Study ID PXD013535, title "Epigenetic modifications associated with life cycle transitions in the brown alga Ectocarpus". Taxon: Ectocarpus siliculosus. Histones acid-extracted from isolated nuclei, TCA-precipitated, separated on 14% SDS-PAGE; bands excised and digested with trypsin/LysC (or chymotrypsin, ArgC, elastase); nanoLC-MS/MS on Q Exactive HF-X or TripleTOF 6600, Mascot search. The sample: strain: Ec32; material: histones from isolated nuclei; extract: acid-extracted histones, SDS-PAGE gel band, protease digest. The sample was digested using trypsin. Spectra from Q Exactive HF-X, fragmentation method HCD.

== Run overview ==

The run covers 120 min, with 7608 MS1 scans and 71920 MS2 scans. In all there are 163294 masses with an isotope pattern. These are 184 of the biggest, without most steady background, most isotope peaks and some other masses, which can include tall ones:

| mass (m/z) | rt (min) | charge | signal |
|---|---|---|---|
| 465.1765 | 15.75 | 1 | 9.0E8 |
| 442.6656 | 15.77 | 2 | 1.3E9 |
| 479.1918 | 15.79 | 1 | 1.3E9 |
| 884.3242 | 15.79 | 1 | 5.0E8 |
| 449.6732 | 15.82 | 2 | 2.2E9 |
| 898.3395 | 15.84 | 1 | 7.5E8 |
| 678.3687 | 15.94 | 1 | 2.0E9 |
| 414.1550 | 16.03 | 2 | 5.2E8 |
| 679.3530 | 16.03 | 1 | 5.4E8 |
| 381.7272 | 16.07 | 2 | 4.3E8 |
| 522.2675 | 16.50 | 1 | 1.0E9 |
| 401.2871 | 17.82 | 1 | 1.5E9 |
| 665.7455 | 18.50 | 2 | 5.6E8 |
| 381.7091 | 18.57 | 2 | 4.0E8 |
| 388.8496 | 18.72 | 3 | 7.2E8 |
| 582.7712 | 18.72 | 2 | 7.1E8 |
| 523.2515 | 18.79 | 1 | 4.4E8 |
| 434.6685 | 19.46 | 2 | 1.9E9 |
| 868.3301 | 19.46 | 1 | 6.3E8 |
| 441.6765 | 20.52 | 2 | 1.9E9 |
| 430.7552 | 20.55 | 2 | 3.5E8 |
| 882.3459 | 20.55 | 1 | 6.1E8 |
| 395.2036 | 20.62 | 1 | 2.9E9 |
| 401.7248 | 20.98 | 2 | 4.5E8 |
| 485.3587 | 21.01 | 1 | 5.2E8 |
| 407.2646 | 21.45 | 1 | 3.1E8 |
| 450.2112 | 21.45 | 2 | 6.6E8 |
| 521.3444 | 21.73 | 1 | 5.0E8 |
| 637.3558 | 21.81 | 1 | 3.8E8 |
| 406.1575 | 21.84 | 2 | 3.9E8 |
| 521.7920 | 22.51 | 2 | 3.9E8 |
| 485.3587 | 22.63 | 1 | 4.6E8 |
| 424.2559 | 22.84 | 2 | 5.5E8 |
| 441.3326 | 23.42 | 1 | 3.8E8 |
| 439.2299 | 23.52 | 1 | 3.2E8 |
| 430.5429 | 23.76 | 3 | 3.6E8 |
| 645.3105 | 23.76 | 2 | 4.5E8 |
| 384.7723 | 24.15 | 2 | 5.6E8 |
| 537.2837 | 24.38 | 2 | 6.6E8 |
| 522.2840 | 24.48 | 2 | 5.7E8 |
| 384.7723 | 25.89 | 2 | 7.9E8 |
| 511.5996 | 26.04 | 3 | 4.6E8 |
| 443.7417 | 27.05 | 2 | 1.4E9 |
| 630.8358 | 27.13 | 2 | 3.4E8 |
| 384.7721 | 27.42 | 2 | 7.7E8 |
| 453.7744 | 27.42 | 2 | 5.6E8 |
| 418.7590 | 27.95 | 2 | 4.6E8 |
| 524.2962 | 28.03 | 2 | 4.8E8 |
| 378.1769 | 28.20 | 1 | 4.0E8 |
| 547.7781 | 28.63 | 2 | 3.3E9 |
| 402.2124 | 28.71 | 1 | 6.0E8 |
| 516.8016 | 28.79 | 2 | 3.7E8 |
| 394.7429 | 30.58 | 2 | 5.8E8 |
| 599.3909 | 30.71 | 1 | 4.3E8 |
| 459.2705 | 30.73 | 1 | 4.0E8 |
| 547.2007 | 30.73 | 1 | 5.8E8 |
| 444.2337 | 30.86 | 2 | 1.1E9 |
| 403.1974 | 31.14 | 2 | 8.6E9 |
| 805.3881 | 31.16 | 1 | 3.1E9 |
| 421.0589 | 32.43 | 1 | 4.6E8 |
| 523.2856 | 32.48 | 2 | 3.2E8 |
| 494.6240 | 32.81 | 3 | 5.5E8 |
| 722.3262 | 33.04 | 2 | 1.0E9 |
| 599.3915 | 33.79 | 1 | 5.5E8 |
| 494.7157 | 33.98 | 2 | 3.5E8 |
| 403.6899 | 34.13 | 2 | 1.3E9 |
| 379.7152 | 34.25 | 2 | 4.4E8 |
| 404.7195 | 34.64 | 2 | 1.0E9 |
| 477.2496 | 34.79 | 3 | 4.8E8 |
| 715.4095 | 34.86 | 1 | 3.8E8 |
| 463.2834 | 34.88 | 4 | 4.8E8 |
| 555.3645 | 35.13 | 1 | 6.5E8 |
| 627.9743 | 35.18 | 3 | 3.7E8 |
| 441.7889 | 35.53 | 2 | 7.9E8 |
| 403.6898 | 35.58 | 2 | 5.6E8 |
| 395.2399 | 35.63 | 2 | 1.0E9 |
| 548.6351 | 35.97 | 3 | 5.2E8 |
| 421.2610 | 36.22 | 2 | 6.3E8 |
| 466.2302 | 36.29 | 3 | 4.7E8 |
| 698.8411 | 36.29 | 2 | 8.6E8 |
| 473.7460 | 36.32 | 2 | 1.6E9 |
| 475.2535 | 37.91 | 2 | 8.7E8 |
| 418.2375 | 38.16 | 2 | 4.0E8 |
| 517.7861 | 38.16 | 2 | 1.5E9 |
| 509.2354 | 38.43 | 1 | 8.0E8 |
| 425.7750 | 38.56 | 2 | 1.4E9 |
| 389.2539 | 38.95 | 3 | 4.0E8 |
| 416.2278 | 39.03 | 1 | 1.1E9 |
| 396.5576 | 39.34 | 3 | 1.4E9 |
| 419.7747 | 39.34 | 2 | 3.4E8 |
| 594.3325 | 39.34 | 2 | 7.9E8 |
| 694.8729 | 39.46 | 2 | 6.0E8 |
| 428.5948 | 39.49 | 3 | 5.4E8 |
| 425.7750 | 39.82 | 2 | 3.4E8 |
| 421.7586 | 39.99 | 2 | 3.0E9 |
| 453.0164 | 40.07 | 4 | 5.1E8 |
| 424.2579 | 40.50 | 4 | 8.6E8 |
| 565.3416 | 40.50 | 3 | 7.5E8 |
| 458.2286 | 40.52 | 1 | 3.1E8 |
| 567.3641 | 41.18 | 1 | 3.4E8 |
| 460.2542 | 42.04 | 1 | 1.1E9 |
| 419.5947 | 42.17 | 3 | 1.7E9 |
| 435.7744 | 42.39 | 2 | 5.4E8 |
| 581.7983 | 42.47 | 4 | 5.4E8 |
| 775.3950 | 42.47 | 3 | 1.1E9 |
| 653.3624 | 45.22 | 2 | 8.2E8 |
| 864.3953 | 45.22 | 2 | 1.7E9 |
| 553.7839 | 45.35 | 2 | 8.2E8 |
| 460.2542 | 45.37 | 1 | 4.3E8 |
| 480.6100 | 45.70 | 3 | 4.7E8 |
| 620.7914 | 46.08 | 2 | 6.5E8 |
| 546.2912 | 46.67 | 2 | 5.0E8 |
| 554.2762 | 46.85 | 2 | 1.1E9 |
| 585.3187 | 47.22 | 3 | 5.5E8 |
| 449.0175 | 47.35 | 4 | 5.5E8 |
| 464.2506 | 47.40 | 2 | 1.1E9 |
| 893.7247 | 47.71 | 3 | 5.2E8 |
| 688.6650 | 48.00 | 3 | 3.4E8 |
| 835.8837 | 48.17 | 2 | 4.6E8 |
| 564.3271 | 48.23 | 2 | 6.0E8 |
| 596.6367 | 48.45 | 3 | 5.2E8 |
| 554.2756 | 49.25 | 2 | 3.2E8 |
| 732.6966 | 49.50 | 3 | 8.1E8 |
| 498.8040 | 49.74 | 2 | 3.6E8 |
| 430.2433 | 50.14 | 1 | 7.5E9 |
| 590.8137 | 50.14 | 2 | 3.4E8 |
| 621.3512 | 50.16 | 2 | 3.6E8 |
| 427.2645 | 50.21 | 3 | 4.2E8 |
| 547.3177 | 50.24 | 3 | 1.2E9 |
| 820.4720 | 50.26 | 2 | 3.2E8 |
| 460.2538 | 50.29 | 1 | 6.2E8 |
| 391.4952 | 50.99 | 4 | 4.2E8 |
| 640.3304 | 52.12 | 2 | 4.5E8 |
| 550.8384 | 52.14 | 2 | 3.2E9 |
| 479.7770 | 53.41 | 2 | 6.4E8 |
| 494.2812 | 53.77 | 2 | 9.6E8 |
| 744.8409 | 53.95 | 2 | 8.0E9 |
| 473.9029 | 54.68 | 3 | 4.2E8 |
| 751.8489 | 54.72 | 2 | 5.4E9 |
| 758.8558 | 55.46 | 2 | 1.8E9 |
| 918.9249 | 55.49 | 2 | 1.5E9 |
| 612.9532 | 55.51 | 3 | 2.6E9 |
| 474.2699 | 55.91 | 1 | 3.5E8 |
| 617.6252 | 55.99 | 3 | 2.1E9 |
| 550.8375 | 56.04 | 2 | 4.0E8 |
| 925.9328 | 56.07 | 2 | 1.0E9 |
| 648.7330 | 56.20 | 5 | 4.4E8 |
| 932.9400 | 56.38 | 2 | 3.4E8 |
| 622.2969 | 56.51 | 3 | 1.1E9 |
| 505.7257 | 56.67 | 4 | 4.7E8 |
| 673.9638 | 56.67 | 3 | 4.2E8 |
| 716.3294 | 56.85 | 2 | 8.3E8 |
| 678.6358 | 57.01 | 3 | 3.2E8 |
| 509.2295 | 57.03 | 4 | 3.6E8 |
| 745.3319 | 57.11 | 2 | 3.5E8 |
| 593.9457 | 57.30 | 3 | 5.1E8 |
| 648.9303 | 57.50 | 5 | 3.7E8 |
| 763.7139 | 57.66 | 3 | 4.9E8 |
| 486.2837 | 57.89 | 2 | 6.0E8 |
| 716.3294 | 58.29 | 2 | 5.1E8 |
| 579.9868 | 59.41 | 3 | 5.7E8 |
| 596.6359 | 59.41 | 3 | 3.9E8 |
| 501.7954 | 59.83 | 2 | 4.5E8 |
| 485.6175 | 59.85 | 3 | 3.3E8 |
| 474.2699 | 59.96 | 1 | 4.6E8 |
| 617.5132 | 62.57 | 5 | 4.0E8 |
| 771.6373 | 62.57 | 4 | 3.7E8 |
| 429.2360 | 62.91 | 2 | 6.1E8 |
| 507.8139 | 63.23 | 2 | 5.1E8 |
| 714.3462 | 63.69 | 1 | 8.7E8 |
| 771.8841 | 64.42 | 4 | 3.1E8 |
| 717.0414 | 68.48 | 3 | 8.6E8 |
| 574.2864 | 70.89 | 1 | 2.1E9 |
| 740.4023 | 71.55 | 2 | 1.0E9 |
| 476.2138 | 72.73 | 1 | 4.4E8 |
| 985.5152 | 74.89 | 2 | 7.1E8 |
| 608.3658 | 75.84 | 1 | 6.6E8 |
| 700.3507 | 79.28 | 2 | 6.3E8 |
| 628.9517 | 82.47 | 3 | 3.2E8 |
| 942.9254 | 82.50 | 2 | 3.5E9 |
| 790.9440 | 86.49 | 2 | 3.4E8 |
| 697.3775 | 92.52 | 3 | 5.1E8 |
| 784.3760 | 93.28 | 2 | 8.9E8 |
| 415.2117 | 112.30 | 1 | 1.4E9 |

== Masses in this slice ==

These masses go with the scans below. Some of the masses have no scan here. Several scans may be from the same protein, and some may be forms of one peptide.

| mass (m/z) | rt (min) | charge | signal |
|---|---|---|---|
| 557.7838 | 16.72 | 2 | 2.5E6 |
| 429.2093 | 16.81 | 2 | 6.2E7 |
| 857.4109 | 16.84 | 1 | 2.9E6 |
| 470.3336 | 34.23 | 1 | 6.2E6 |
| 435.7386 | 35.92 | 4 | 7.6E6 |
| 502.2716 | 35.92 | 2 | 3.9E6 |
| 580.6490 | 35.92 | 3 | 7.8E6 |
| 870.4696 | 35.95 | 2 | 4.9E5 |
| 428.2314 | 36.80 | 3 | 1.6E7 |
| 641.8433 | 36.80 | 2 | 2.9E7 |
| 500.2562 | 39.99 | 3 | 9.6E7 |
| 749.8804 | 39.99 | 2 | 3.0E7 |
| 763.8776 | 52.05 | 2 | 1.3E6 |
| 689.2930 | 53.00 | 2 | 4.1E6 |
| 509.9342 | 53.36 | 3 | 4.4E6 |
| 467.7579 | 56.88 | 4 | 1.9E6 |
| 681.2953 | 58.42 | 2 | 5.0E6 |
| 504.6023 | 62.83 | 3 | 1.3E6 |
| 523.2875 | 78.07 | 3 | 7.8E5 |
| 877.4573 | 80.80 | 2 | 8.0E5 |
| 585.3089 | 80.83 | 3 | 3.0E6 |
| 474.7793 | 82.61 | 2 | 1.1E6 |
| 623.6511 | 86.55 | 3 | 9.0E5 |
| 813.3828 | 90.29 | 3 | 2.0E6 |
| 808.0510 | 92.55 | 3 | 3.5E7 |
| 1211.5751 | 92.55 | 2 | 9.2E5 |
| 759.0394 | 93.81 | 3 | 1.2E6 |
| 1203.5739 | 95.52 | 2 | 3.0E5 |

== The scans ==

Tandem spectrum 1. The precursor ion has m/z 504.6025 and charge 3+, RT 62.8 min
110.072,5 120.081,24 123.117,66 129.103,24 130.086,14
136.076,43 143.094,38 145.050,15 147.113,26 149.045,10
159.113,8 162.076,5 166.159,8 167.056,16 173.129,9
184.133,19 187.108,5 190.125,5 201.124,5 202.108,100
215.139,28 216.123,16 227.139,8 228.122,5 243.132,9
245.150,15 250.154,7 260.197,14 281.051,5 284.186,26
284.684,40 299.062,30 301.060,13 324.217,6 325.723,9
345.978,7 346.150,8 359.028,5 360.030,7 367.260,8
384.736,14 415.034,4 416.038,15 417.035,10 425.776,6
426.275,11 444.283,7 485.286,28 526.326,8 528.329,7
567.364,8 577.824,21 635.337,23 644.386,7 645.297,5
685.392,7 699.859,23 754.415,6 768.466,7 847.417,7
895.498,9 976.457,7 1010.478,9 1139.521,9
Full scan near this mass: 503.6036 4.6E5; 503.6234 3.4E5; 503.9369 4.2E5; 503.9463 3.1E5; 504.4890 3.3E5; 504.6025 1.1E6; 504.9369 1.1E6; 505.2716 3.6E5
Identified fragments: y1+ +K (147.113); y2+ +L (260.197); y6+ (754.415); y9++ +MRI (577.824); y10++ +D (635.337); y11++ +E (699.859); b2+ +LE (243.132); b5+ +DMR (645.297); y1-H2O+ (129.103); y1-NH3+ (130.086); a2+ (215.139); Imm-Y (136.076)
Putative peptide: LEDMRIPYAYLK
Confidence: high
Protein: Ribulose bisphosphate carboxylase large chain (rbcL, D1J7D6)

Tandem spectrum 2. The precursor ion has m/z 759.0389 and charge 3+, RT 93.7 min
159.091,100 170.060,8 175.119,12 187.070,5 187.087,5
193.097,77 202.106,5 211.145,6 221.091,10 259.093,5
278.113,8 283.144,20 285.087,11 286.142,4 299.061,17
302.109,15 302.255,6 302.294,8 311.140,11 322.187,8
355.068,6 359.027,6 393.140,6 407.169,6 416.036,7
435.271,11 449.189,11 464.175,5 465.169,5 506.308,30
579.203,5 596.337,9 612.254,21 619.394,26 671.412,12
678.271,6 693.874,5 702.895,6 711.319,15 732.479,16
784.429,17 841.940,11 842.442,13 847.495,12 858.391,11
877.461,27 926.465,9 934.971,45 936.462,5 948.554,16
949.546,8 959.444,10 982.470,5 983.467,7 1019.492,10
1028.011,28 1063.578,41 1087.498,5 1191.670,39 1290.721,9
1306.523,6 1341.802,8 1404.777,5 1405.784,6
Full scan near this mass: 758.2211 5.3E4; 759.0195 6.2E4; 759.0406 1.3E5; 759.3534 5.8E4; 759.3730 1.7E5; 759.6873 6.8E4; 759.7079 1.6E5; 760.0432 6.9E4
Identified fragments: y1+ +R (175.119); y2+ +F (322.187); y3+ +L (435.271); y4+ +A (506.308); y5+ +L (619.394); y6+ +I (732.479); y7+ +D (847.495); y8+ +T (948.554); y9+ +D (1063.578); y10+ +K (1191.670); y10++ (596.337); y12+ +NV (1404.777); y12++ (702.895); y13++ +Y (784.429); y14++ +D (841.940); y15++ +A (877.461); y16++ +D (934.971); y17++ +W (1028.011); b2+ +GY (221.091); b3+ +W (407.169); y16-NH3++ (926.465); y17-NH3++ (1019.492); a2+ (193.097); int(DA) (187.070); int(YN) (278.113); int(DYN) (393.140); int(ADYN) (464.175); Imm-W (159.091); y14++ isotope (842.442); y12+ isotope (1405.784)
Putative peptide: GYWDADYNVKDTDILALFR
Confidence: high
Protein: Ribulose bisphosphate carboxylase large chain (rbcL, D1J7D6)

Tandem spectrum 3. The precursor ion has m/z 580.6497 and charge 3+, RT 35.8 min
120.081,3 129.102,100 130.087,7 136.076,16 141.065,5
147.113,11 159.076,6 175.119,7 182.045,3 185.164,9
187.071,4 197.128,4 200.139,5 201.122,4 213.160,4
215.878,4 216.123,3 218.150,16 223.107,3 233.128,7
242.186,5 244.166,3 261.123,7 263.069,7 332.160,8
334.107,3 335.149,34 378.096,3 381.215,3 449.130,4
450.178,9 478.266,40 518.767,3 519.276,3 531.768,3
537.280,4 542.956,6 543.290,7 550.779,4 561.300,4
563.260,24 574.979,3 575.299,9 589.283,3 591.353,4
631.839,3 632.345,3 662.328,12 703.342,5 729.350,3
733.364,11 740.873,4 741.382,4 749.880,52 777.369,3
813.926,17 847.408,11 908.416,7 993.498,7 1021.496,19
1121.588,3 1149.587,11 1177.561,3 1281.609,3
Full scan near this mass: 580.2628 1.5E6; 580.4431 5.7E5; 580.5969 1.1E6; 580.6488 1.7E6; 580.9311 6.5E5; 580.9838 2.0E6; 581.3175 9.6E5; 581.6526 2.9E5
Identified fragments: y1+ +K (147.113); y2+ +A (218.150); y3+ +Y (381.215); y4+ +P (478.266); y5+ +I (591.353); y13++ (749.880); y14++ +K (813.926); y14+++ (542.956); b2+ +IK (242.186); b8+ (993.498); b10+ +GV (1149.587); b10++ (575.299); b11++ +I (631.839); y1-H2O+ (129.102); y1-NH3+ (130.087); y2-H2O+ (200.139); y2-NH3+ (201.122); y13-H2O++ (740.873); a10+ (1121.588); precursor-NH3+++ (574.979); int(PYA) (332.160); Imm-Y (136.076); y14+++ isotope (543.290); b11++ isotope (632.345)
Putative peptide: IKSERYESGVIPYAK
Confidence: high
Protein: Ribulose bisphosphate carboxylase large chain (rbcL, D1J7D6)
Likely interfering peptide: ADM[Oxidation]DIDSKNAVIDC[Carbamidomethyl]R, 3+, precursor 580.26. Ions: y1+ (175.119); b2+ (187.071); b3+ (334.107); y2+ (335.149); b4+ (449.130); y3+ (450.178); y4+ (563.260); y5+ (662.328); y6+ (733.364); y7+ (847.408); y10+ (1177.561)

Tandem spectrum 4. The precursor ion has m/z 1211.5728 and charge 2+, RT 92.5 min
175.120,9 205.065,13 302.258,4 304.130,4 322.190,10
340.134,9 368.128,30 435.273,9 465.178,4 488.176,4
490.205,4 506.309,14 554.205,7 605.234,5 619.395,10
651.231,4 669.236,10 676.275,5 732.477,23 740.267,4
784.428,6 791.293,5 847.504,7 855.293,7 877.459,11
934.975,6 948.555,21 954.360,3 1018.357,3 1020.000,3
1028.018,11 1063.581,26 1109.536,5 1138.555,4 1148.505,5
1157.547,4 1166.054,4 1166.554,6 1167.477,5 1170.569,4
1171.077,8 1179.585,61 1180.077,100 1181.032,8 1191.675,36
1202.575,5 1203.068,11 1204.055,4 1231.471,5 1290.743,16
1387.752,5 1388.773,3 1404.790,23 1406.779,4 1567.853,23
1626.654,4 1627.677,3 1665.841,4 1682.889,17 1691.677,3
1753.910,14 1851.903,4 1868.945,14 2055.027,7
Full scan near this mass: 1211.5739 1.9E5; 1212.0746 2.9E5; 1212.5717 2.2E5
Compared with scan 2, the neutral mass is about 147.04 Da heavier. The peaks in common include scan 2's y8+, y9+, y10+, y12+, y13++, y15++, y16++ and y17++. Shifted by that mass: scan 2's b2+ to 368.128 (b3+ here), b3+ to 554.205 (b4+ here).
Identified fragments: y1+ +R (175.120); y2+ +F (322.190); y3+ +L (435.273); y4+ +A (506.309); y5+ +L (619.395); y6+ +I (732.477); y7+ +D (847.504); y8+ +T (948.555); y9+ +D (1063.581); y10+ +K (1191.675); y11+ +V (1290.743); y12+ +N (1404.790); y13+ +Y (1567.853); y13++ (784.428); y14+ +D (1682.889); y15+ +A (1753.910); y15++ (877.459); y16+ +D (1868.945); y16++ (934.975); y17+ +W (2055.027); y17++ (1028.018); y18++ +Y (1109.536); b2+ +M[Oxidation]G (205.065); b3+ +Y (368.128); b4+ +W (554.205); b5+ +D (669.236); b6+ +A (740.267); b7+ +D (855.293); b8+ +Y (1018.357); b10+ +NV (1231.471); y12-NH3+ (1387.752); y14-NH3+ (1665.841); y16-NH3+ (1851.903); b3-CH4SO+ (304.130); b5-CH4SO+ (605.234); b5-H2O+ (651.231); b6-CH4SO+ (676.275); b8-CH4SO+ (954.360); b10-CH4SO+ (1167.477); a3+ (340.134); precursor-H2O++ (1202.575); precursor-NH3++ (1203.068); int(YWD) (465.178); int(WDAD) (488.176)
Putative peptide: M[Oxidation]GYWDADYNVKDTDILALFR
Confidence: high
Protein: Ribulose bisphosphate carboxylase large chain (rbcL, D1J7D6)

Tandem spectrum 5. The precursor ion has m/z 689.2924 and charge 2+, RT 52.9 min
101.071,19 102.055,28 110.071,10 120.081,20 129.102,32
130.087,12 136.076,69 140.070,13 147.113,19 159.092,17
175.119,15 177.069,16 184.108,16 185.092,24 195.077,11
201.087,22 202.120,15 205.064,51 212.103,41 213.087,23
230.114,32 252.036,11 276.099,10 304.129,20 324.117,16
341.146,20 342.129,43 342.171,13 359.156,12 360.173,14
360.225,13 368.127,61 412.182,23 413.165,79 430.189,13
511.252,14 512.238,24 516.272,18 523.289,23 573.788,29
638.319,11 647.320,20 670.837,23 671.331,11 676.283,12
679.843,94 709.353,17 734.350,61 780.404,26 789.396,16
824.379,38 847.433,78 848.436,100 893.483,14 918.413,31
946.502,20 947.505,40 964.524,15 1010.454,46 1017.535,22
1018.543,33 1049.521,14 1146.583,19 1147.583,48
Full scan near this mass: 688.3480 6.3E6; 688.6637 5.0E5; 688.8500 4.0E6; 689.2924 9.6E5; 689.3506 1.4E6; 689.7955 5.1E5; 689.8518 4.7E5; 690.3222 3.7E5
Compared with scan 4, the neutral mass is about 1044.56 Da lighter. Shared peaks include scan 4's b2+ and b3+. Moved by the same mass: scan 4's y10+ to 147.113 (y1+ here), y12+ to 360.225 (y3+ here), y13+ to 523.289 (y4+ here), y14+ to 638.319 (y5+ here), y15+ to 709.353 (y6+ here).
Identified fragments: y1+ +K (147.113); y3+ +NV (360.225); y4+ +Y (523.289); y5+ +D (638.319); y6+ +A (709.353); y7+ +D (824.379); y8+ +W (1010.454); b2+ +M[Oxidation]G (205.064); b3+ +Y (368.127); y1-H2O+ (129.102); y1-NH3+ (130.087); b3-CH4SO+ (304.129); a2+ (177.069); Imm-Y (136.076); Imm-W (159.092)
Putative peptide: M[Oxidation]GYWDADYNVK
Confidence: high
Protein: Ribulose bisphosphate carboxylase large chain (rbcL, D1J7D6)
Likely interfering peptide: QTEAVLSM[Oxidation]RPID, 2+, precursor 688.35. Ions: b2+ (230.114); b3+ (359.156); y5+ (647.320); y6+ (734.350); y7+ (847.433); y8+ (946.502); y9+ (1017.535); y10+ (1146.583)

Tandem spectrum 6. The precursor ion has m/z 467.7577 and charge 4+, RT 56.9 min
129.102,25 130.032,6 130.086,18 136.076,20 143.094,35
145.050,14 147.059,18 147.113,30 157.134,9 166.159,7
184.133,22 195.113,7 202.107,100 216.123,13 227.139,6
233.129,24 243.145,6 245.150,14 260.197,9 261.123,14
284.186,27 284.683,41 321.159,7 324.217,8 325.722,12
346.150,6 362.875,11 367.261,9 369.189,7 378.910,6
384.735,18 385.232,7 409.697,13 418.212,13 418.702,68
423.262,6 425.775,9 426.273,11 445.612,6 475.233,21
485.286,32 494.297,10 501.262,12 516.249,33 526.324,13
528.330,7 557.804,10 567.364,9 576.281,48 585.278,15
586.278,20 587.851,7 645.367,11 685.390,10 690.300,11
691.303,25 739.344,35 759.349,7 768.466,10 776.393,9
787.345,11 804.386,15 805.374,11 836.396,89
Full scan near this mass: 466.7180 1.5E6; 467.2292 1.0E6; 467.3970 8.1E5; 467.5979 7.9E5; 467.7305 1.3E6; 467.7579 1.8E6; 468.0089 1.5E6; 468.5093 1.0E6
Identified fragments: y1+ +K (147.113); y2+ +L (260.197); y3+ +Y (423.262); y4+ +A (494.297); b8++ (501.262); b9++ +I (557.804); y1-H2O+ (129.102); y1-NH3+ (130.086); a2+ (157.134); Imm-Y (136.076)
Putative peptide: ALRLEDM[Oxidation]RIPYAYLK
Confidence: fairly high
Protein: Ribulose bisphosphate carboxylase large chain (rbcL, D1J7D6)

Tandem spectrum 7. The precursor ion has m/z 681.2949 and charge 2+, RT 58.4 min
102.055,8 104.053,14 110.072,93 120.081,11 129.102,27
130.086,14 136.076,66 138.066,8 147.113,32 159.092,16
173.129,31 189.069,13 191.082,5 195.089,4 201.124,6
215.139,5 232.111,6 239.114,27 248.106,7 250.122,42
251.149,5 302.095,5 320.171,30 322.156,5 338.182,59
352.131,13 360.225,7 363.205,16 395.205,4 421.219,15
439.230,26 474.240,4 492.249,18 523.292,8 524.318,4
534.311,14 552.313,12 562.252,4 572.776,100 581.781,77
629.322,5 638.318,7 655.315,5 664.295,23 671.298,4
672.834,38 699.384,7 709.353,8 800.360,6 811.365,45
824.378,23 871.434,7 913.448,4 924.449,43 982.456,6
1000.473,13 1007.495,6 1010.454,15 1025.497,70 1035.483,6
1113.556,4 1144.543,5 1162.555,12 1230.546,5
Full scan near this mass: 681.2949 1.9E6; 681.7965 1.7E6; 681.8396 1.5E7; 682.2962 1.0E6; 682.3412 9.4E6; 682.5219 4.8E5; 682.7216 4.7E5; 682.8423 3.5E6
Compared with scan 5, this peptide measures about 16.00 Da lighter. The peaks in common include that scan's y1+, y3+, y4+, y5+, y6+, y7+ and y8+. Shifted by that mass: scan 5's b2+ to 189.069, b3+ to 352.131.
Identified fragments: y1+ +K (147.113); y3+ +NV (360.225); y4+ +Y (523.292); y5+ +D (638.318); y6+ +A (709.353); y7+ +D (824.378); y8+ +W (1010.454); y10+ +GY (1230.546); b2+ +MG (189.069); b3+ +Y (352.131); y1-H2O+ (129.102); y1-NH3+ (130.086); Imm-M (104.053); Imm-Y (136.076); Imm-W (159.092)
Putative peptide: MGYWDADYNVK
Confidence: high
Protein: Ribulose bisphosphate carboxylase large chain (rbcL, D1J7D6)

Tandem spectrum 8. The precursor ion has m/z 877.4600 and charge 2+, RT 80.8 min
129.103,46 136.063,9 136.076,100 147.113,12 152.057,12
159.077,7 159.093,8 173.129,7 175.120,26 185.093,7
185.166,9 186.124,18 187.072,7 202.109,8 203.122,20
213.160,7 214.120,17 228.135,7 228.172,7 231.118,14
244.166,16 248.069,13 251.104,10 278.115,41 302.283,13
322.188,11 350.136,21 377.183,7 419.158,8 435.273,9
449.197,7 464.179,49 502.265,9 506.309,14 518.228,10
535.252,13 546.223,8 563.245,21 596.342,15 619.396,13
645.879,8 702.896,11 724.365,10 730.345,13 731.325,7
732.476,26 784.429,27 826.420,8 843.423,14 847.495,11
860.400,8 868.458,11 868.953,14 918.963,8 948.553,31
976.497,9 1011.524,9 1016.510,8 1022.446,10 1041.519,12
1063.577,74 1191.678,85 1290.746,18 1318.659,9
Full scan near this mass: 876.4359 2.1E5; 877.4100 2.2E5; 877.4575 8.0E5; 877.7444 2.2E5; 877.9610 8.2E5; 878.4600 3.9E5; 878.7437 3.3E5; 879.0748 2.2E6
Relative to scan 2, the neutral mass is about 521.19 Da lighter. The peaks in common include that scan's y5+, y6+, y8+, y9+, y10+, y10++, y12++ and y13++.
Identified fragments: y1+ +R (175.120); y2+ +F (322.188); y3+ +L (435.273); y4+ +A (506.309); y5+ +L (619.396); y6+ +I (732.476); y8+ +TD (948.553); y9+ +D (1063.577); y10+ +K (1191.678); y10++ (596.342); y11+ +V (1290.746); y11++ (645.879); y12++ +N (702.896); y13++ +Y (784.429); b2+ +AD (187.072); b3+ +Y (350.136); b4+ +N (464.179); b5+ +V (563.245); b9+ (1022.446); b5-NH3+ (546.223); a2+ (159.077); a5+ (535.252); precursor-H2O++ (868.458); precursor-NH3++ (868.953); int(NV-CO) (186.124); int(NV) (214.120); int(VK) (228.172); int(YN) (278.115); int(YNV) (377.183); Imm-Y (136.076)
Putative peptide: ADYNVKDTDILALFR
Confidence: high
Protein: Ribulose bisphosphate carboxylase large chain (rbcL, D1J7D6)

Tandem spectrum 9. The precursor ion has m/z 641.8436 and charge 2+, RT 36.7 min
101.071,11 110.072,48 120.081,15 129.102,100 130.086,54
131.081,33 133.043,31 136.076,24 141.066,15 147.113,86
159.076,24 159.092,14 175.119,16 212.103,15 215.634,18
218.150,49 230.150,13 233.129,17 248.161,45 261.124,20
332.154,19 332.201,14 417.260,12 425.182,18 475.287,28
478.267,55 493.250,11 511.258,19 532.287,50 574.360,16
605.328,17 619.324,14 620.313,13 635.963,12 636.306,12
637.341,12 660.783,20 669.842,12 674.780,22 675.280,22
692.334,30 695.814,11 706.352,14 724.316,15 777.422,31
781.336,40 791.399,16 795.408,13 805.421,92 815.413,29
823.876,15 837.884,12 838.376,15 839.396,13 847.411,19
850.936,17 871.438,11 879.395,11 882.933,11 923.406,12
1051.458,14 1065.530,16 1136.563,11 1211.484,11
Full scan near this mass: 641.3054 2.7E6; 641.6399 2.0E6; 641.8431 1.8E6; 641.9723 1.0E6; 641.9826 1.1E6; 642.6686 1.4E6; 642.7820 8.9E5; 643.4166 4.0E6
Against scan 3, the neutral mass is about 457.25 Da lighter. The peaks in common include that scan's y1+, y2+ and y4+. Moved by the same mass: scan 3's b10+ to 692.334 (b6+ here).
Identified fragments: y1+ +K (147.113); y2+ +A (218.150); y4+ +PY (478.267); b6+ (692.334); b7+ +I (805.421); b9+ +PY (1065.530); b10+ +A (1136.563); y1-H2O+ (129.102); y1-NH3+ (130.086); a7+ (777.422); Imm-Y (136.076)
Putative peptide: RYESGVIPYAK
Confidence: medium
Protein: Ribulose bisphosphate carboxylase large chain (rbcL, D1J7D6), if the peptide is right

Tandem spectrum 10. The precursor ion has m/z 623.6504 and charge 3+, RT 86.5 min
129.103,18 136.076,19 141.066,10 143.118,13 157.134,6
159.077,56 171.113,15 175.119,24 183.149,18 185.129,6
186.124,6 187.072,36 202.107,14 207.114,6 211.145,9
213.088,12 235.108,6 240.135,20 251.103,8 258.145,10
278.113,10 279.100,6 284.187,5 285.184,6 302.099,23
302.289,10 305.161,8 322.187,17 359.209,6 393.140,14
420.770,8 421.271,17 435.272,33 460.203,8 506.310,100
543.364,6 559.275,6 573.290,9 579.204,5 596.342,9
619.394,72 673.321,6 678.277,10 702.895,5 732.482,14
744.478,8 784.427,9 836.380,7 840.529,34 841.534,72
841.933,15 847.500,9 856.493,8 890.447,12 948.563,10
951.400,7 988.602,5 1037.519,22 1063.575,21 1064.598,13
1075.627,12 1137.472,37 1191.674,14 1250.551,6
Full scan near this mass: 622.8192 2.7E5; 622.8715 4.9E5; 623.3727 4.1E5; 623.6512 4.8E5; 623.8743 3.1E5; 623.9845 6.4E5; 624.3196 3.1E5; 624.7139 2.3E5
Against scan 8, the neutral mass is about 115.02 Da heavier. Recurring here: scan 8's y5+, y6+, y8+, y9+, y10+, y10++, y12++ and y13++. Shifted by that mass: that scan's b2+ to 302.099 (b3+ here), b4+ to 579.204 (b5+ here), b5+ to 678.277 (b6+ here), b9+ to 1137.472 (b10+ here).
Identified fragments: y1+ +R (175.119); y2+ +F (322.187); y3+ +L (435.272); y4+ +A (506.310); y5+ +L (619.394); y6+ +I (732.482); y7+ +D (847.500); y8+ +T (948.563); y9+ +D (1063.575); y10+ +K (1191.674); y10++ (596.342); y12++ +NV (702.895); y13++ +Y (784.427); y14++ +D (841.933); b2+ +DA (187.072); b3+ +D (302.099); b5+ +YN (579.204); b6+ +V (678.277); b10+ (1137.472); b11+ +I (1250.551); y2-NH3+ (305.161); b12-H2O++ (673.321); a2+ (159.077); int(LA-CO) (157.134); int(LA) (185.129); int(DY-CO) (251.103); int(YN) (278.113); int(DY) (279.100); int(DYN) (393.140); int(KDTD) (460.203); Imm-Y (136.076)
Putative peptide: DADYNVKDTDILALFR
Confidence: high
Protein: Ribulose bisphosphate carboxylase large chain (rbcL, D1J7D6)

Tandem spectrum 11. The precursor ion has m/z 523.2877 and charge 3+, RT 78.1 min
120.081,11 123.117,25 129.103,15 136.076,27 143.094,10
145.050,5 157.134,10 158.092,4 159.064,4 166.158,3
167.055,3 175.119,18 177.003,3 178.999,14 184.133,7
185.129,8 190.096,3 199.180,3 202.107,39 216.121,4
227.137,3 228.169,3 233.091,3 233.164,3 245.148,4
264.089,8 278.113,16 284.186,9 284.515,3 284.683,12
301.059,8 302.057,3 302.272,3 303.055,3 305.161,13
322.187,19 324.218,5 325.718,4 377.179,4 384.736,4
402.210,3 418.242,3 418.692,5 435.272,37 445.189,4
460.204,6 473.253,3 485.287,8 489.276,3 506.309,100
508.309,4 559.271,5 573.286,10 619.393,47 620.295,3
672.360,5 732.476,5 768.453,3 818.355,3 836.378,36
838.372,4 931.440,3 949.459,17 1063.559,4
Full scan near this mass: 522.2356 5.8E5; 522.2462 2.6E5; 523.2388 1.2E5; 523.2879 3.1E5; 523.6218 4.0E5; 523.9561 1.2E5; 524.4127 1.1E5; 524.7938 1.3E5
Relative to scan 8, the neutral mass is about 186.06 Da lighter. The peaks in common include scan 8's y1+, y2+, y3+, y4+, y5+ and y6+. Moved by the same mass: that scan's b4+ to 278.113 (b2+ here), b5+ to 377.179 (b3+ here), b9+ to 836.378 (b7+ here).
Identified fragments: y1+ +R (175.119); y2+ +F (322.187); y3+ +L (435.272); y4+ +A (506.309); y5+ +L (619.393); y6+ +I (732.476); b2+ +YN (278.113); b3+ +V (377.179); b7+ (836.378); b7++ (418.692); b8+ +I (949.459); y1-NH3+ (158.092); y2-NH3+ (305.161); y3-NH3+ (418.242); y4-NH3++ (245.148); int(LA-CO) (157.134); int(LA) (185.129); int(VK) (228.169); int(KDTD) (460.204); Imm-F (120.081); Imm-Y (136.076)
Putative peptide: YNVKDTDILALFR
Confidence: high
Protein: Ribulose bisphosphate carboxylase large chain (rbcL, D1J7D6)

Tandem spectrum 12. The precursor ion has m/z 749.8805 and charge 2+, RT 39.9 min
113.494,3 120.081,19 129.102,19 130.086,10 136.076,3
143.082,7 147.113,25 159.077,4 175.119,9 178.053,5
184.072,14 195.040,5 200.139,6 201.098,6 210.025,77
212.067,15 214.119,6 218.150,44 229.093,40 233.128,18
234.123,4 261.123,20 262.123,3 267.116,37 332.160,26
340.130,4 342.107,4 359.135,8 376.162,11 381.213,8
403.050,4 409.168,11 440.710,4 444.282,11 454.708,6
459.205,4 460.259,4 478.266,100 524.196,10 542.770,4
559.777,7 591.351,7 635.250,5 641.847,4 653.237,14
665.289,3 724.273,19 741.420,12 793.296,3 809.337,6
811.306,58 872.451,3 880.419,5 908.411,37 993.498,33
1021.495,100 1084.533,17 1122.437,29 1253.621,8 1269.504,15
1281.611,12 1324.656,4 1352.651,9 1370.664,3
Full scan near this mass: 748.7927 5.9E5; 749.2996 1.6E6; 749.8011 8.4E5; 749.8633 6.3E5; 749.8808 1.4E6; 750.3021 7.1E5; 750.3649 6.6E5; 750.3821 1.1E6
Compared with scan 3, this peptide measures about 241.18 Da lighter. Shared peaks include that scan's y1+, y2+, y3+, y4+ and y5+. Shifted by that mass, divided by the ion's charge: that scan's b10+ to 908.411 (b8+ here), b10++ to 454.708 (b8++ here).
Identified fragments: y1+ +K (147.113); y2+ +A (218.150); y3+ +Y (381.213); y4+ +P (478.266); y5+ +I (591.351); y11++ (641.847); b5+ (665.289); b7+ +SG (809.337); b8+ +V (908.411); b8++ (454.708); b9+ +I (1021.495); b10++ +P (559.777); b11+ +Y (1281.611); b12+ +A (1352.651); y1-H2O+ (129.102); y1-NH3+ (130.086); y2-H2O+ (200.139); a8+ (880.419); a9+ (993.498); a11+ (1253.621); a12+ (1324.656); int(PYA) (332.160); Imm-Y (136.076)
Putative peptide: SERYESGVIPYAK
Confidence: high
Protein: Ribulose bisphosphate carboxylase large chain (rbcL, D1J7D6)
Likely interfering peptide: AAASNPDMPAEPTVK, 2+, precursor 749.86. Ions: b2+ (143.082); b3+ (214.119); y4+ (444.282); y8+ (872.451); y10+ (1084.533)

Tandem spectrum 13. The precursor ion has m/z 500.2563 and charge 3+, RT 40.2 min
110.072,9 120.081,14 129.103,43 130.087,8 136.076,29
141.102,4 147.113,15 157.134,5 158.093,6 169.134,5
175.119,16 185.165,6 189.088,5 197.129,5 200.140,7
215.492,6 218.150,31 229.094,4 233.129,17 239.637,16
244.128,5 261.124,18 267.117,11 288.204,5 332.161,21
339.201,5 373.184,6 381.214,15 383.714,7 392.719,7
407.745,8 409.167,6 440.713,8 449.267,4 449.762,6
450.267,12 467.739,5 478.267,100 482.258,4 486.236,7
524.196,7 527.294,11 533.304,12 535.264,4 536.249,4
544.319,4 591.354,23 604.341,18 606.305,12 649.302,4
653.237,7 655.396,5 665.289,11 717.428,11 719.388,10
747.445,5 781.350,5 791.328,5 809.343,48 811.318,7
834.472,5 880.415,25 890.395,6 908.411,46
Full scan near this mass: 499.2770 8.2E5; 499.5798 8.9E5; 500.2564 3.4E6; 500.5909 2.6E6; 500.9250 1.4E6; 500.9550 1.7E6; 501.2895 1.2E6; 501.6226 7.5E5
The same neutral mass as scan 12, at another charge and at about the same time. The peaks in common include that scan's b5+, b7+, b8+, y1+, y2+, y3+, y4+ and y5+.
Identified fragments: y1+ +K (147.113); y2+ +A (218.150); y3+ +Y (381.214); y4+ +P (478.267); y4++ (239.637); y5+ +I (591.354); y7+ +GV (747.445); y8+ +S (834.472); y9++ +E (482.258); b3+ +SER (373.184); b4+ +Y (536.249); b5+ +E (665.289); b7+ +SG (809.343); b8+ +V (908.411); y1-H2O+ (129.103); y1-NH3+ (130.087); y2-H2O+ (200.140); b7-H2O+ (791.328); b8-H2O+ (890.395); a2+ (189.088); a7+ (781.350); a8+ (880.415); int(PY-CO) (233.129); int(SGV) (244.128); int(PY) (261.124); int(PYA) (332.161); Imm-Y (136.076)
Putative peptide: SERYESGVIPYAK
Confidence: high
Protein: Ribulose bisphosphate carboxylase large chain (rbcL, D1J7D6)
Likely interfering peptide: RIDAAKEIASTVAR, 3+, precursor 500.96. Ions: y1+ (175.119); b5+ (527.294); y5+ (533.304); y6+ (604.341); y7+ (717.428)

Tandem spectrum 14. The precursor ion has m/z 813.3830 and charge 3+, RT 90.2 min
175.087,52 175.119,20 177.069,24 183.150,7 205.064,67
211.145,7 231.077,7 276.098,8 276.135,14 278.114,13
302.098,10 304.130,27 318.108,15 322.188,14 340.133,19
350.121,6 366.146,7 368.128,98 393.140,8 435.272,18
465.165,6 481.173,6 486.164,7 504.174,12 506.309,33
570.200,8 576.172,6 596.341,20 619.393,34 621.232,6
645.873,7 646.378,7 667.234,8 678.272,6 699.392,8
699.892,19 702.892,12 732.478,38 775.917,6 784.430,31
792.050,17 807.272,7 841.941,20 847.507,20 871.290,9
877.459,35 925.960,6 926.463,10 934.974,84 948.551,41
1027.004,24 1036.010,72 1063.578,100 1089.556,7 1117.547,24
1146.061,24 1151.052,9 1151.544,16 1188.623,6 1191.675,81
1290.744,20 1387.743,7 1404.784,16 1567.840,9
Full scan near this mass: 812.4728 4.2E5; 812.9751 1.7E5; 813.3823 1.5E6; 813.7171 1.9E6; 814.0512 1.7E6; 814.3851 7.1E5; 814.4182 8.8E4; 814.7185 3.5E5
Relative to scan 4, the neutral mass is about 16.00 Da heavier. The peaks in common include that scan's y9+, y10+, y11+, y12+, y13+, y13++, y15++ and y16++. Moved by the same mass, divided by the ion's charge: scan 4's b4+ to 570.200, b7+ to 871.290, y17++ to 1036.010, y18++ to 1117.547.
Identified fragments: y1+ +R (175.119); y2+ +F (322.188); y3+ +L (435.272); y4+ +A (506.309); y5+ +L (619.393); y6+ +I (732.478); y7+ +D (847.507); y8+ +T (948.551); y9+ +D (1063.578); y10+ +K (1191.675); y10++ (596.341); y11+ +V (1290.744); y11++ (645.873); y12+ +N (1404.784); y12++ (702.892); y13+ +Y (1567.840); y13++ (784.430); y14++ +D (841.941); y15++ +A (877.459); y16++ +D (934.974); y17++ +W[Oxidation] (1036.010); y18++ +Y (1117.547); y19++ +G (1146.061); b2+ +M[Oxidation]G (205.064); b3+ +Y (368.128); b4+ +W[Oxidation] (570.200); b7+ +DAD (871.290); y13-NH3++ (775.917); y16-H2O++ (925.960); y16-NH3++ (926.463); y17-H2O++ (1027.004); b3-CH4SO+ (304.130); b3-H2O+ (350.121); b5-CH4SO+ (621.232); a2+ (177.069); a3+ (340.133); precursor-CH4SO+++ (792.050); int(YN) (278.114); int(DAD) (302.098); int(W[Oxidation]D) (318.108); int(YW[Oxidation]) (366.146); int(DYN) (393.140); int(DADY) (465.165); int(YW[Oxidation]D) (481.173); int(W[Oxidation]DAD) (504.174); y11++ isotope (646.378)
Putative peptide: M[Oxidation]GYW[Oxidation]DADYNVKDTDILALFR
Confidence: fairly high
Protein: Ribulose bisphosphate carboxylase large chain (rbcL, D1J7D6)

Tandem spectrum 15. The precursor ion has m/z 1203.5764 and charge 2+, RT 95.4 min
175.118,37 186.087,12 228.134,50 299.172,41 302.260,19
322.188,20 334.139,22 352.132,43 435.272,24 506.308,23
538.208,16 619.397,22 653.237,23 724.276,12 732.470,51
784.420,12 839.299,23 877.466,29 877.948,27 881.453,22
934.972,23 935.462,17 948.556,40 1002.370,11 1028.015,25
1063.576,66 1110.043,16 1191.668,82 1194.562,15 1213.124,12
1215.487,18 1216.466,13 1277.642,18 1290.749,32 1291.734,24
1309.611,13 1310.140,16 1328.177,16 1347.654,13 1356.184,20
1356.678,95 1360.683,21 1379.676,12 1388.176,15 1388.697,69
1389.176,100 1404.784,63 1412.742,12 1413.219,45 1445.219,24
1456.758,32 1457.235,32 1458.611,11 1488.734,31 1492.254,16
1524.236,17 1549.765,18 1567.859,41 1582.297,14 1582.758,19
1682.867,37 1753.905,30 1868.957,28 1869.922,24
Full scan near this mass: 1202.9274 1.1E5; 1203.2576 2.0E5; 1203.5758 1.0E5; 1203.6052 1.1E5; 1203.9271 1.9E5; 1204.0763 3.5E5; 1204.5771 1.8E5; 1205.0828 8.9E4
Relative to scan 4, the neutral mass is about 15.99 Da lighter. The peaks in common include that scan's y13+, y13++, y14+, y15+, y15++, y16+, y16++ and y17++. Shifted by that mass: scan 4's b3+ to 352.132, b4+ to 538.208, b5+ to 653.237, b6+ to 724.276, b7+ to 839.299.
Identified fragments: y1+ +R (175.118); y2+ +F (322.188); y3+ +L (435.272); y4+ +A (506.308); y5+ +L (619.397); y6+ +I (732.470); y8+ +TD (948.556); y9+ +D (1063.576); y10+ +K (1191.668); y11+ +V (1290.749); y12+ +N (1404.784); y13+ +Y (1567.859); y13++ (784.420); y14+ +D (1682.867); y15+ +A (1753.905); y15++ (877.466); y16+ +D (1868.957); y16++ (934.972); y17++ +W (1028.015); b3+ +MGY (352.132); b4+ +W (538.208); b5+ +D (653.237); b6+ +A (724.276); b7+ +D (839.299); b8+ +Y (1002.370); b10+ +NV (1215.487); b12+ +KD (1458.611); precursor-H2O++ (1194.562)
Putative peptide: MGYWDADYNVKDTDILALFR
Confidence: high
Protein: Ribulose bisphosphate carboxylase large chain (rbcL, D1J7D6)

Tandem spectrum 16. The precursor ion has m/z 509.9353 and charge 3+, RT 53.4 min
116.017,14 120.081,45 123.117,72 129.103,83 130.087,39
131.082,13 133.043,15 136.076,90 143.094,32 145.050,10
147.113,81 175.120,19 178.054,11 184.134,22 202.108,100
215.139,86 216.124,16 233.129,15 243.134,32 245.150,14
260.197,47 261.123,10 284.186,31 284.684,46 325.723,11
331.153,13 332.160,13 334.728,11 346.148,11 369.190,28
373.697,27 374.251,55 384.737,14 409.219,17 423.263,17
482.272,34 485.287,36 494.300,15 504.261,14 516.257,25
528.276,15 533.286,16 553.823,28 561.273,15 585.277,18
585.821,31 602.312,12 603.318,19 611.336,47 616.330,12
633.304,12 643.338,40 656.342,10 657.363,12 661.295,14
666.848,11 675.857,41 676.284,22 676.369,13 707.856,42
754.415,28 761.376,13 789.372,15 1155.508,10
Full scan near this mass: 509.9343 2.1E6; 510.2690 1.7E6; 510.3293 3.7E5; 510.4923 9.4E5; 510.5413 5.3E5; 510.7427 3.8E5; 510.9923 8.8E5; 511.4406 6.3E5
Compared with scan 1, the neutral mass is about 16.00 Da heavier. Recurring here: that scan's b2+, y1+, y2+ and y6+. Shifted by that mass, divided by the ion's charge: scan 1's b5+ to 661.295, y9++ to 585.821, y10++ to 643.338, y11++ to 707.856.
Identified fragments: y1+ +K (147.113); y2+ +L (260.197); y3+ +Y (423.263); y4+ +A (494.300); y5+ +Y (657.363); y6+ +P (754.415); y9++ +M[Oxidation]RI (585.821); y10++ +D (643.338); y11++ +E (707.856); b2+ +LE (243.134); b5+ +DM[Oxidation]R (661.295); b5++ (331.153); y1-H2O+ (129.103); y1-NH3+ (130.087); y9-CH4SO++ (553.823); y10-CH4SO++ (611.336); y11-CH4SO++ (675.857); a2+ (215.139); a5+ (633.304); precursor-NH3+++ (504.261); int(PYA) (332.160); Imm-Y (136.076)
Putative peptide: LEDM[Oxidation]RIPYAYLK
Confidence: high
Protein: Ribulose bisphosphate carboxylase large chain (rbcL, D1J7D6)

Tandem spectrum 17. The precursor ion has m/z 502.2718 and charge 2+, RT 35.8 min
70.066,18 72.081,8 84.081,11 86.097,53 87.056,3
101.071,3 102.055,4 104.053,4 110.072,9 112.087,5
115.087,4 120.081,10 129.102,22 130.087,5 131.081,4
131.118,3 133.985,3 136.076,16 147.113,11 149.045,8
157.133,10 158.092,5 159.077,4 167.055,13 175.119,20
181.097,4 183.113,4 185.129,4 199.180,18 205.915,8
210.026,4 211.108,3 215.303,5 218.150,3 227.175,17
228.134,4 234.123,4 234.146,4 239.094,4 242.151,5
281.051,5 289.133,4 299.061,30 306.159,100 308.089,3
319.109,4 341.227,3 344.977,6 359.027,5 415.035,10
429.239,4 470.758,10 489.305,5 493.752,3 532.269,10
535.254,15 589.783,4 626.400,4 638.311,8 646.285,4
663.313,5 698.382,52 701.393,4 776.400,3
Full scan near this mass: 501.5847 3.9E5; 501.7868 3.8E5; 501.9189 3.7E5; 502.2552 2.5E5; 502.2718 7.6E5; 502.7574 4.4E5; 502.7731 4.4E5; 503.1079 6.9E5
Identified fragments: y1+ +R (175.119); y2+ +M (306.159); y5+ +LED (663.313); b2+ +AL (185.129); b3+ +R (341.227); b6+ +LED (698.382); y1-NH3+ (158.092); y2-NH3+ (289.133); y5-NH3+ (646.285); a2+ (157.133); Imm-L/I (86.097); Imm-E (102.055); Imm-M (104.053); Imm-R-NH3 (112.087)
Putative peptide: ALRLEDMR
Confidence: fairly high
Protein: Ribulose bisphosphate carboxylase large chain (rbcL, D1J7D6)

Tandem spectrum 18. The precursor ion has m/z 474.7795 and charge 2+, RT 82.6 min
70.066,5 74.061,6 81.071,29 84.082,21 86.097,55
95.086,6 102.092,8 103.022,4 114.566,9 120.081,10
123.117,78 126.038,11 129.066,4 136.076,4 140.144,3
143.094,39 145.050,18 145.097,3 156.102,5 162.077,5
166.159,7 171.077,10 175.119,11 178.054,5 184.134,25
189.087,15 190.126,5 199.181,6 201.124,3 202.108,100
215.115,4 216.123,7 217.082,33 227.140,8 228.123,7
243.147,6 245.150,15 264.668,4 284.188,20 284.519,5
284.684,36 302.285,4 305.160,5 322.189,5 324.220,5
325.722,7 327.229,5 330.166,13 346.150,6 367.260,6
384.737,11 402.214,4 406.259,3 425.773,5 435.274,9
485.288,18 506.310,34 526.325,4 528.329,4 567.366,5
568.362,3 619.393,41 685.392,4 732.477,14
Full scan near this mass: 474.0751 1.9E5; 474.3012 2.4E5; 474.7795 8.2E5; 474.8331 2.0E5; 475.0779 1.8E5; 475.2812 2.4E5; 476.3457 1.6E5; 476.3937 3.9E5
Relative to scan 11, the neutral mass is about 619.30 Da lighter. The peaks in common include scan 11's y1+, y2+, y3+, y4+, y5+ and y6+. Shifted by that mass: that scan's b7+ to 217.082 (b2+ here), b8+ to 330.166 (b3+ here).
Identified fragments: y1+ +R (175.119); y2+ +F (322.189); y3+ +L (435.274); y4+ +A (506.310); y5+ +L (619.393); y6+ +I (732.477); b2+ +TD (217.082); b3+ +I (330.166); y2-NH3+ (305.160); a1+ (74.061); a2+ (189.087); Imm-L/I (86.097); Imm-F (120.081)
Putative peptide: TDILALFR
Confidence: high
Protein: Ribulose bisphosphate carboxylase large chain (rbcL, D1J7D6)

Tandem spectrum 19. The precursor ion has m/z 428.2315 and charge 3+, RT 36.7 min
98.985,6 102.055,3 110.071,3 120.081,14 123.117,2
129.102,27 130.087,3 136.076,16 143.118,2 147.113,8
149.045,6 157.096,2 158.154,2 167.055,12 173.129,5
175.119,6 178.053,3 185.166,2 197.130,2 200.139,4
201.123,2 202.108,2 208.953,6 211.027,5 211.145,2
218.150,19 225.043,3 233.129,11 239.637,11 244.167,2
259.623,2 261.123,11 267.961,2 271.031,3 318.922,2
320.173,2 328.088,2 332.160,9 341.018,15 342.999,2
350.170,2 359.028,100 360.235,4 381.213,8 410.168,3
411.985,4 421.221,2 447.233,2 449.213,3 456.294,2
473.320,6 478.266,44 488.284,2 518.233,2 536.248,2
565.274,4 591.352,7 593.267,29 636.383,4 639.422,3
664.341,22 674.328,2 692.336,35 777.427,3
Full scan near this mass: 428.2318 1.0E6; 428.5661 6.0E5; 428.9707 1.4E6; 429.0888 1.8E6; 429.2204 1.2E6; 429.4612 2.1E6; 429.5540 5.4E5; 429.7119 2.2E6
Relative to scan 12, this peptide measures about 216.07 Da lighter. The peaks in common include that scan's y1+, y2+, y3+, y4+ and y5+. Moved by the same mass: that scan's b5+ to 449.213 (b3+ here), b7+ to 593.267 (b5+ here), b8+ to 692.336 (b6+ here).
Identified fragments: y1+ +K (147.113); y2+ +A (218.150); y3+ +Y (381.213); y4+ +P (478.266); y4++ (239.637); y5+ +I (591.352); b2+ +RY (320.173); b3+ +E (449.213); b4+ +S (536.248); b5+ +G (593.267); b6+ +V (692.336); y1-H2O+ (129.102); y1-NH3+ (130.087); y2-H2O+ (200.139); y2-NH3+ (201.123); b4-H2O+ (518.233); b4-H2O++ (259.623); b6-H2O+ (674.328); a3+ (421.221); a5+ (565.274); a6+ (664.341); int(PYA) (332.160); Imm-E (102.055); Imm-Y (136.076)
Putative peptide: RYESGVIPYAK
Confidence: high
Protein: Ribulose bisphosphate carboxylase large chain (rbcL, D1J7D6)

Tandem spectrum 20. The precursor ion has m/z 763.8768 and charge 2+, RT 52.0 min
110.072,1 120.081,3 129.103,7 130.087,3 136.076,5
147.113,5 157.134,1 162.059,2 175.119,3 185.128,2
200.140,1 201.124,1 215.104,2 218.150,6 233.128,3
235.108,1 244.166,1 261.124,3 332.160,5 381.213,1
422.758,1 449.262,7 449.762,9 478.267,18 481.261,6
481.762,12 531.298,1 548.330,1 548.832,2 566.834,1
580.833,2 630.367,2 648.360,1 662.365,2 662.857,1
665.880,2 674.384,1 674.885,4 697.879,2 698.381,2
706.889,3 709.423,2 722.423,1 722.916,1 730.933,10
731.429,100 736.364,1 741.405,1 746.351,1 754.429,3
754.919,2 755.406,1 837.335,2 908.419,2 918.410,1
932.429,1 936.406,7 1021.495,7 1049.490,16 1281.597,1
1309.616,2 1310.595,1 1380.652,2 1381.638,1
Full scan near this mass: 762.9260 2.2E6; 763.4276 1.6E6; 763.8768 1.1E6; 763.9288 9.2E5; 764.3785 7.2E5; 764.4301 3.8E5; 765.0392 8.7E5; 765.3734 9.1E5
Relative to scan 13, this peptide measures about 27.99 Da heavier. The peaks in common include scan 13's y1+, y2+, y3+ and y4+. Moved by the same mass: that scan's b7+ to 837.335, b8+ to 936.406.
Identified fragments: y1+ +K (147.113); y2+ +A (218.150); y3+ +Y (381.213); y4+ +P (478.267); b7+ (837.335); b8+ +V (936.406); b9+ +I (1049.490); b11+ +PY (1309.616); b12+ +A (1380.652); y1-H2O+ (129.103); y1-NH3+ (130.087); y2-H2O+ (200.140); y2-NH3+ (201.124); a9+ (1021.495); int(PYA) (332.160); Imm-Y (136.076)
Putative peptide: [Formyl]-SERYESGVIPYAK
Confidence: medium
Protein: Ribulose bisphosphate carboxylase large chain (rbcL, D1J7D6), if the peptide is right

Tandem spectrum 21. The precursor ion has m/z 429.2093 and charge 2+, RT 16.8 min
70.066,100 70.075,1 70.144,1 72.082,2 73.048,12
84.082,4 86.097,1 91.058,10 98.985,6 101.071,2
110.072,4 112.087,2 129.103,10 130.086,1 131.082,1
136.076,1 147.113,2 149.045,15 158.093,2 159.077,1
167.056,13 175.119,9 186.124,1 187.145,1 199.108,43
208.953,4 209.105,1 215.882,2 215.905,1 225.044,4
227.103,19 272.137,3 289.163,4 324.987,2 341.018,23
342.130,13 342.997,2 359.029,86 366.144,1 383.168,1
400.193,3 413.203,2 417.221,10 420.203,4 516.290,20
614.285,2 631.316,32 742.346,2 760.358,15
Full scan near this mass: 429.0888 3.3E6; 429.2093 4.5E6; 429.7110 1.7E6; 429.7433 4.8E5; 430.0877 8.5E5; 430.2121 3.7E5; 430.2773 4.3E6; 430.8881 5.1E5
Identified fragments: y1+ +R (175.119); y2+ +N (289.163); y3+ +Q (417.221); y4+ +V (516.290); y5+ +D (631.316); y6+ +E (760.358); b2+ +PE (227.103); b3+ +D (342.130); y1-NH3+ (158.093); y2-NH3+ (272.137); y3-NH3+ (400.193); y5-NH3+ (614.285); y6-H2O+ (742.346); a2+ (199.108); precursor-H2O++ (420.203); Imm-P (70.066); Imm-V (72.082); Imm-Q (101.071); Imm-R-NH3 (112.087)
Putative peptide: PEDVQNR
Confidence: high
Protein: Ribulose bisphosphate carboxylase large chain (rbcL, D1J7D6)

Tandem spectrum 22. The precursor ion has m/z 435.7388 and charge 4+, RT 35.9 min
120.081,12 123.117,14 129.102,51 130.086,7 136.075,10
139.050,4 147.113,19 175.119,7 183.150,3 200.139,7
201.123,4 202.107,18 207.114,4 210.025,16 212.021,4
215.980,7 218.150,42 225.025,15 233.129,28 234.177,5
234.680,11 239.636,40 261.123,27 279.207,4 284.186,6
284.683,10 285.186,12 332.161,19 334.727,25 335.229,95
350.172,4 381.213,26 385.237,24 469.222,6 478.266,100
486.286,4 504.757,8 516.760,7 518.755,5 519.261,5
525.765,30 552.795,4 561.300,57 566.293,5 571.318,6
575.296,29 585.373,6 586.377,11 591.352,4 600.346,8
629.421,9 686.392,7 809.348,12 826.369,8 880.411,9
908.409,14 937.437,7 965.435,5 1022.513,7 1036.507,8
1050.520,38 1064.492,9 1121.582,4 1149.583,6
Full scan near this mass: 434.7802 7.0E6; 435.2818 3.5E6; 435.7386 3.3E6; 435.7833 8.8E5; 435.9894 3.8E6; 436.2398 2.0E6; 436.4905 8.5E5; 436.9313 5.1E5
Same neutral mass as scan 3, at another charge and at about the same time. Recurring here: scan 3's b10+, b10++, y1+, y2+, y3+, y4+ and y5+.
Identified fragments: y1+ +K (147.113); y2+ +A (218.150); y3+ +Y (381.213); y4+ +P (478.266); y4++ (239.636); y5+ +I (591.352); b9+ (1050.520); b9++ (525.765); b10+ +V (1149.583); b10++ (575.296); y1-H2O+ (129.102); y1-NH3+ (130.086); y2-H2O+ (200.139); y2-NH3+ (201.123); b9-H2O++ (516.760); b10-H2O++ (566.293); int(PYA) (332.161); Imm-Y (136.075)
Putative peptide: IKSERYESGVIPYAK
Confidence: fairly high
Protein: Ribulose bisphosphate carboxylase large chain (rbcL, D1J7D6)

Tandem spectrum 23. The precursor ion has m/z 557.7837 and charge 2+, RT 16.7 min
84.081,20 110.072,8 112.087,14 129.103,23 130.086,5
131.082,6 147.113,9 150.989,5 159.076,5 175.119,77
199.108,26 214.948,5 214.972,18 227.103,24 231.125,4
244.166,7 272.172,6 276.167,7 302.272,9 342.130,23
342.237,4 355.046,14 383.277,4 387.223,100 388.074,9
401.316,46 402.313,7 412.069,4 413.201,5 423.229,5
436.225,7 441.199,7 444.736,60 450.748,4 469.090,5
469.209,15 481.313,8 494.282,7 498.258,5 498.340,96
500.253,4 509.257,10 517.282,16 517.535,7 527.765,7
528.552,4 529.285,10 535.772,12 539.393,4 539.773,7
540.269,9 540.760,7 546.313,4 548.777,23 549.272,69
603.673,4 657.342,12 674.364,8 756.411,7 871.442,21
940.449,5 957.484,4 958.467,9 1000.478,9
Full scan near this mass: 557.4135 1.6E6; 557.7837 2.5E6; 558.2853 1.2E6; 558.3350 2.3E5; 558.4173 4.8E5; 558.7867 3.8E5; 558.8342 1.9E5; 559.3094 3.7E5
Compared with scan 21, this peptide measures about 257.15 Da heavier. The peaks in common include that scan's b2+, b3+ and y1+. Shifted by that mass: scan 21's y2+ to 546.313 (y4+ here), y3+ to 674.364 (y5+ here).
Identified fragments: y1+ +R (175.119); y2+ +T (276.167); y4+ +NR (546.313); y5+ +Q (674.364); y6++ +V (387.223); y7++ +D (444.736); y8++ +E (509.257); b2+ +PE (227.103); b3+ +D (342.130); b4+ +V (441.199); b8+ (940.449); y4-NH3+ (529.285); y5-NH3+ (657.342); y6-NH3+ (756.411); y7-NH3+ (871.442); y7-NH3++ (436.225); y8-NH3+ (1000.478); y8-H2O++ (500.253); a2+ (199.108); a4+ (413.201); precursor-H2O++ (548.777); precursor-NH3++ (549.272); Imm-R-NH3 (112.087)
Putative peptide: PEDVQNRTR
Confidence: high
Protein: Ribulose bisphosphate carboxylase large chain (rbcL, D1J7D6)

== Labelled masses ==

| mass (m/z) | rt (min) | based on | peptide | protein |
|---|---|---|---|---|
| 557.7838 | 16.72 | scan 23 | PEDVQNRTR | rbcL |
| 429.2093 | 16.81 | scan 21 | PEDVQNR | rbcL |
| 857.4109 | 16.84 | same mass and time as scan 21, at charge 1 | PEDVQNR | rbcL |
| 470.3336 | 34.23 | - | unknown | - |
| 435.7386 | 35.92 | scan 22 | IKSERYESGVIPYAK | rbcL |
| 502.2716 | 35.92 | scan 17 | ALRLEDMR | rbcL |
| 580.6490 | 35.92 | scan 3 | IKSERYESGVIPYAK | rbcL |
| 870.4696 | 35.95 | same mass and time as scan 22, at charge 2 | IKSERYESGVIPYAK | rbcL |
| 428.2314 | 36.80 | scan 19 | RYESGVIPYAK | rbcL |
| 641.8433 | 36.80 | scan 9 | RYESGVIPYAK (uncertain) | rbcL, if the peptide is right |
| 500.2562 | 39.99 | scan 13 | SERYESGVIPYAK | rbcL |
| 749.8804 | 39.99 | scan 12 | SERYESGVIPYAK | rbcL |
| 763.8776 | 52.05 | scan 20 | [Formyl]-SERYESGVIPYAK (uncertain) | rbcL, if the peptide is right |
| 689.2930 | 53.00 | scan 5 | M[Oxidation]GYWDADYNVK | rbcL |
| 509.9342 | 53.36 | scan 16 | LEDM[Oxidation]RIPYAYLK | rbcL |
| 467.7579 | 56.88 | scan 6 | ALRLEDM[Oxidation]RIPYAYLK | rbcL |
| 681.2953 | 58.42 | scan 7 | MGYWDADYNVK | rbcL |
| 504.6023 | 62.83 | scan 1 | LEDMRIPYAYLK | rbcL |
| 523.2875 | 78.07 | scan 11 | YNVKDTDILALFR | rbcL |
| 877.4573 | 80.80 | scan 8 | ADYNVKDTDILALFR | rbcL |
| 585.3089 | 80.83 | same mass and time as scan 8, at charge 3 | ADYNVKDTDILALFR | rbcL |
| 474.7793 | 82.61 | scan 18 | TDILALFR | rbcL |
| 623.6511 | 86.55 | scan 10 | DADYNVKDTDILALFR | rbcL |
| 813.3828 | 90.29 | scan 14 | M[Oxidation]GYW[Oxidation]DADYNVKDTDILALFR | rbcL |
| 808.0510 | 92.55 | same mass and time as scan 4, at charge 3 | M[Oxidation]GYWDADYNVKDTDILALFR | rbcL |
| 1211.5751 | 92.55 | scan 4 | M[Oxidation]GYWDADYNVKDTDILALFR | rbcL |
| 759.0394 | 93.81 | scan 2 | GYWDADYNVKDTDILALFR | rbcL |
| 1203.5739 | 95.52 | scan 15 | MGYWDADYNVKDTDILALFR | rbcL |

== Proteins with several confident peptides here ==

- Scans 1, 2, 3, 4, 5, 6, 7, 8, 10, 11, 12, 13, 14, 15, 16, 17, 18, 19, 21, 22 and 23: 15 peptides of Ribulose bisphosphate carboxylase large chain (rbcL, D1J7D6). These scans cover residues 2-45 and 136-150 of its 488 residues. Scans 9 and 20 may belong here too.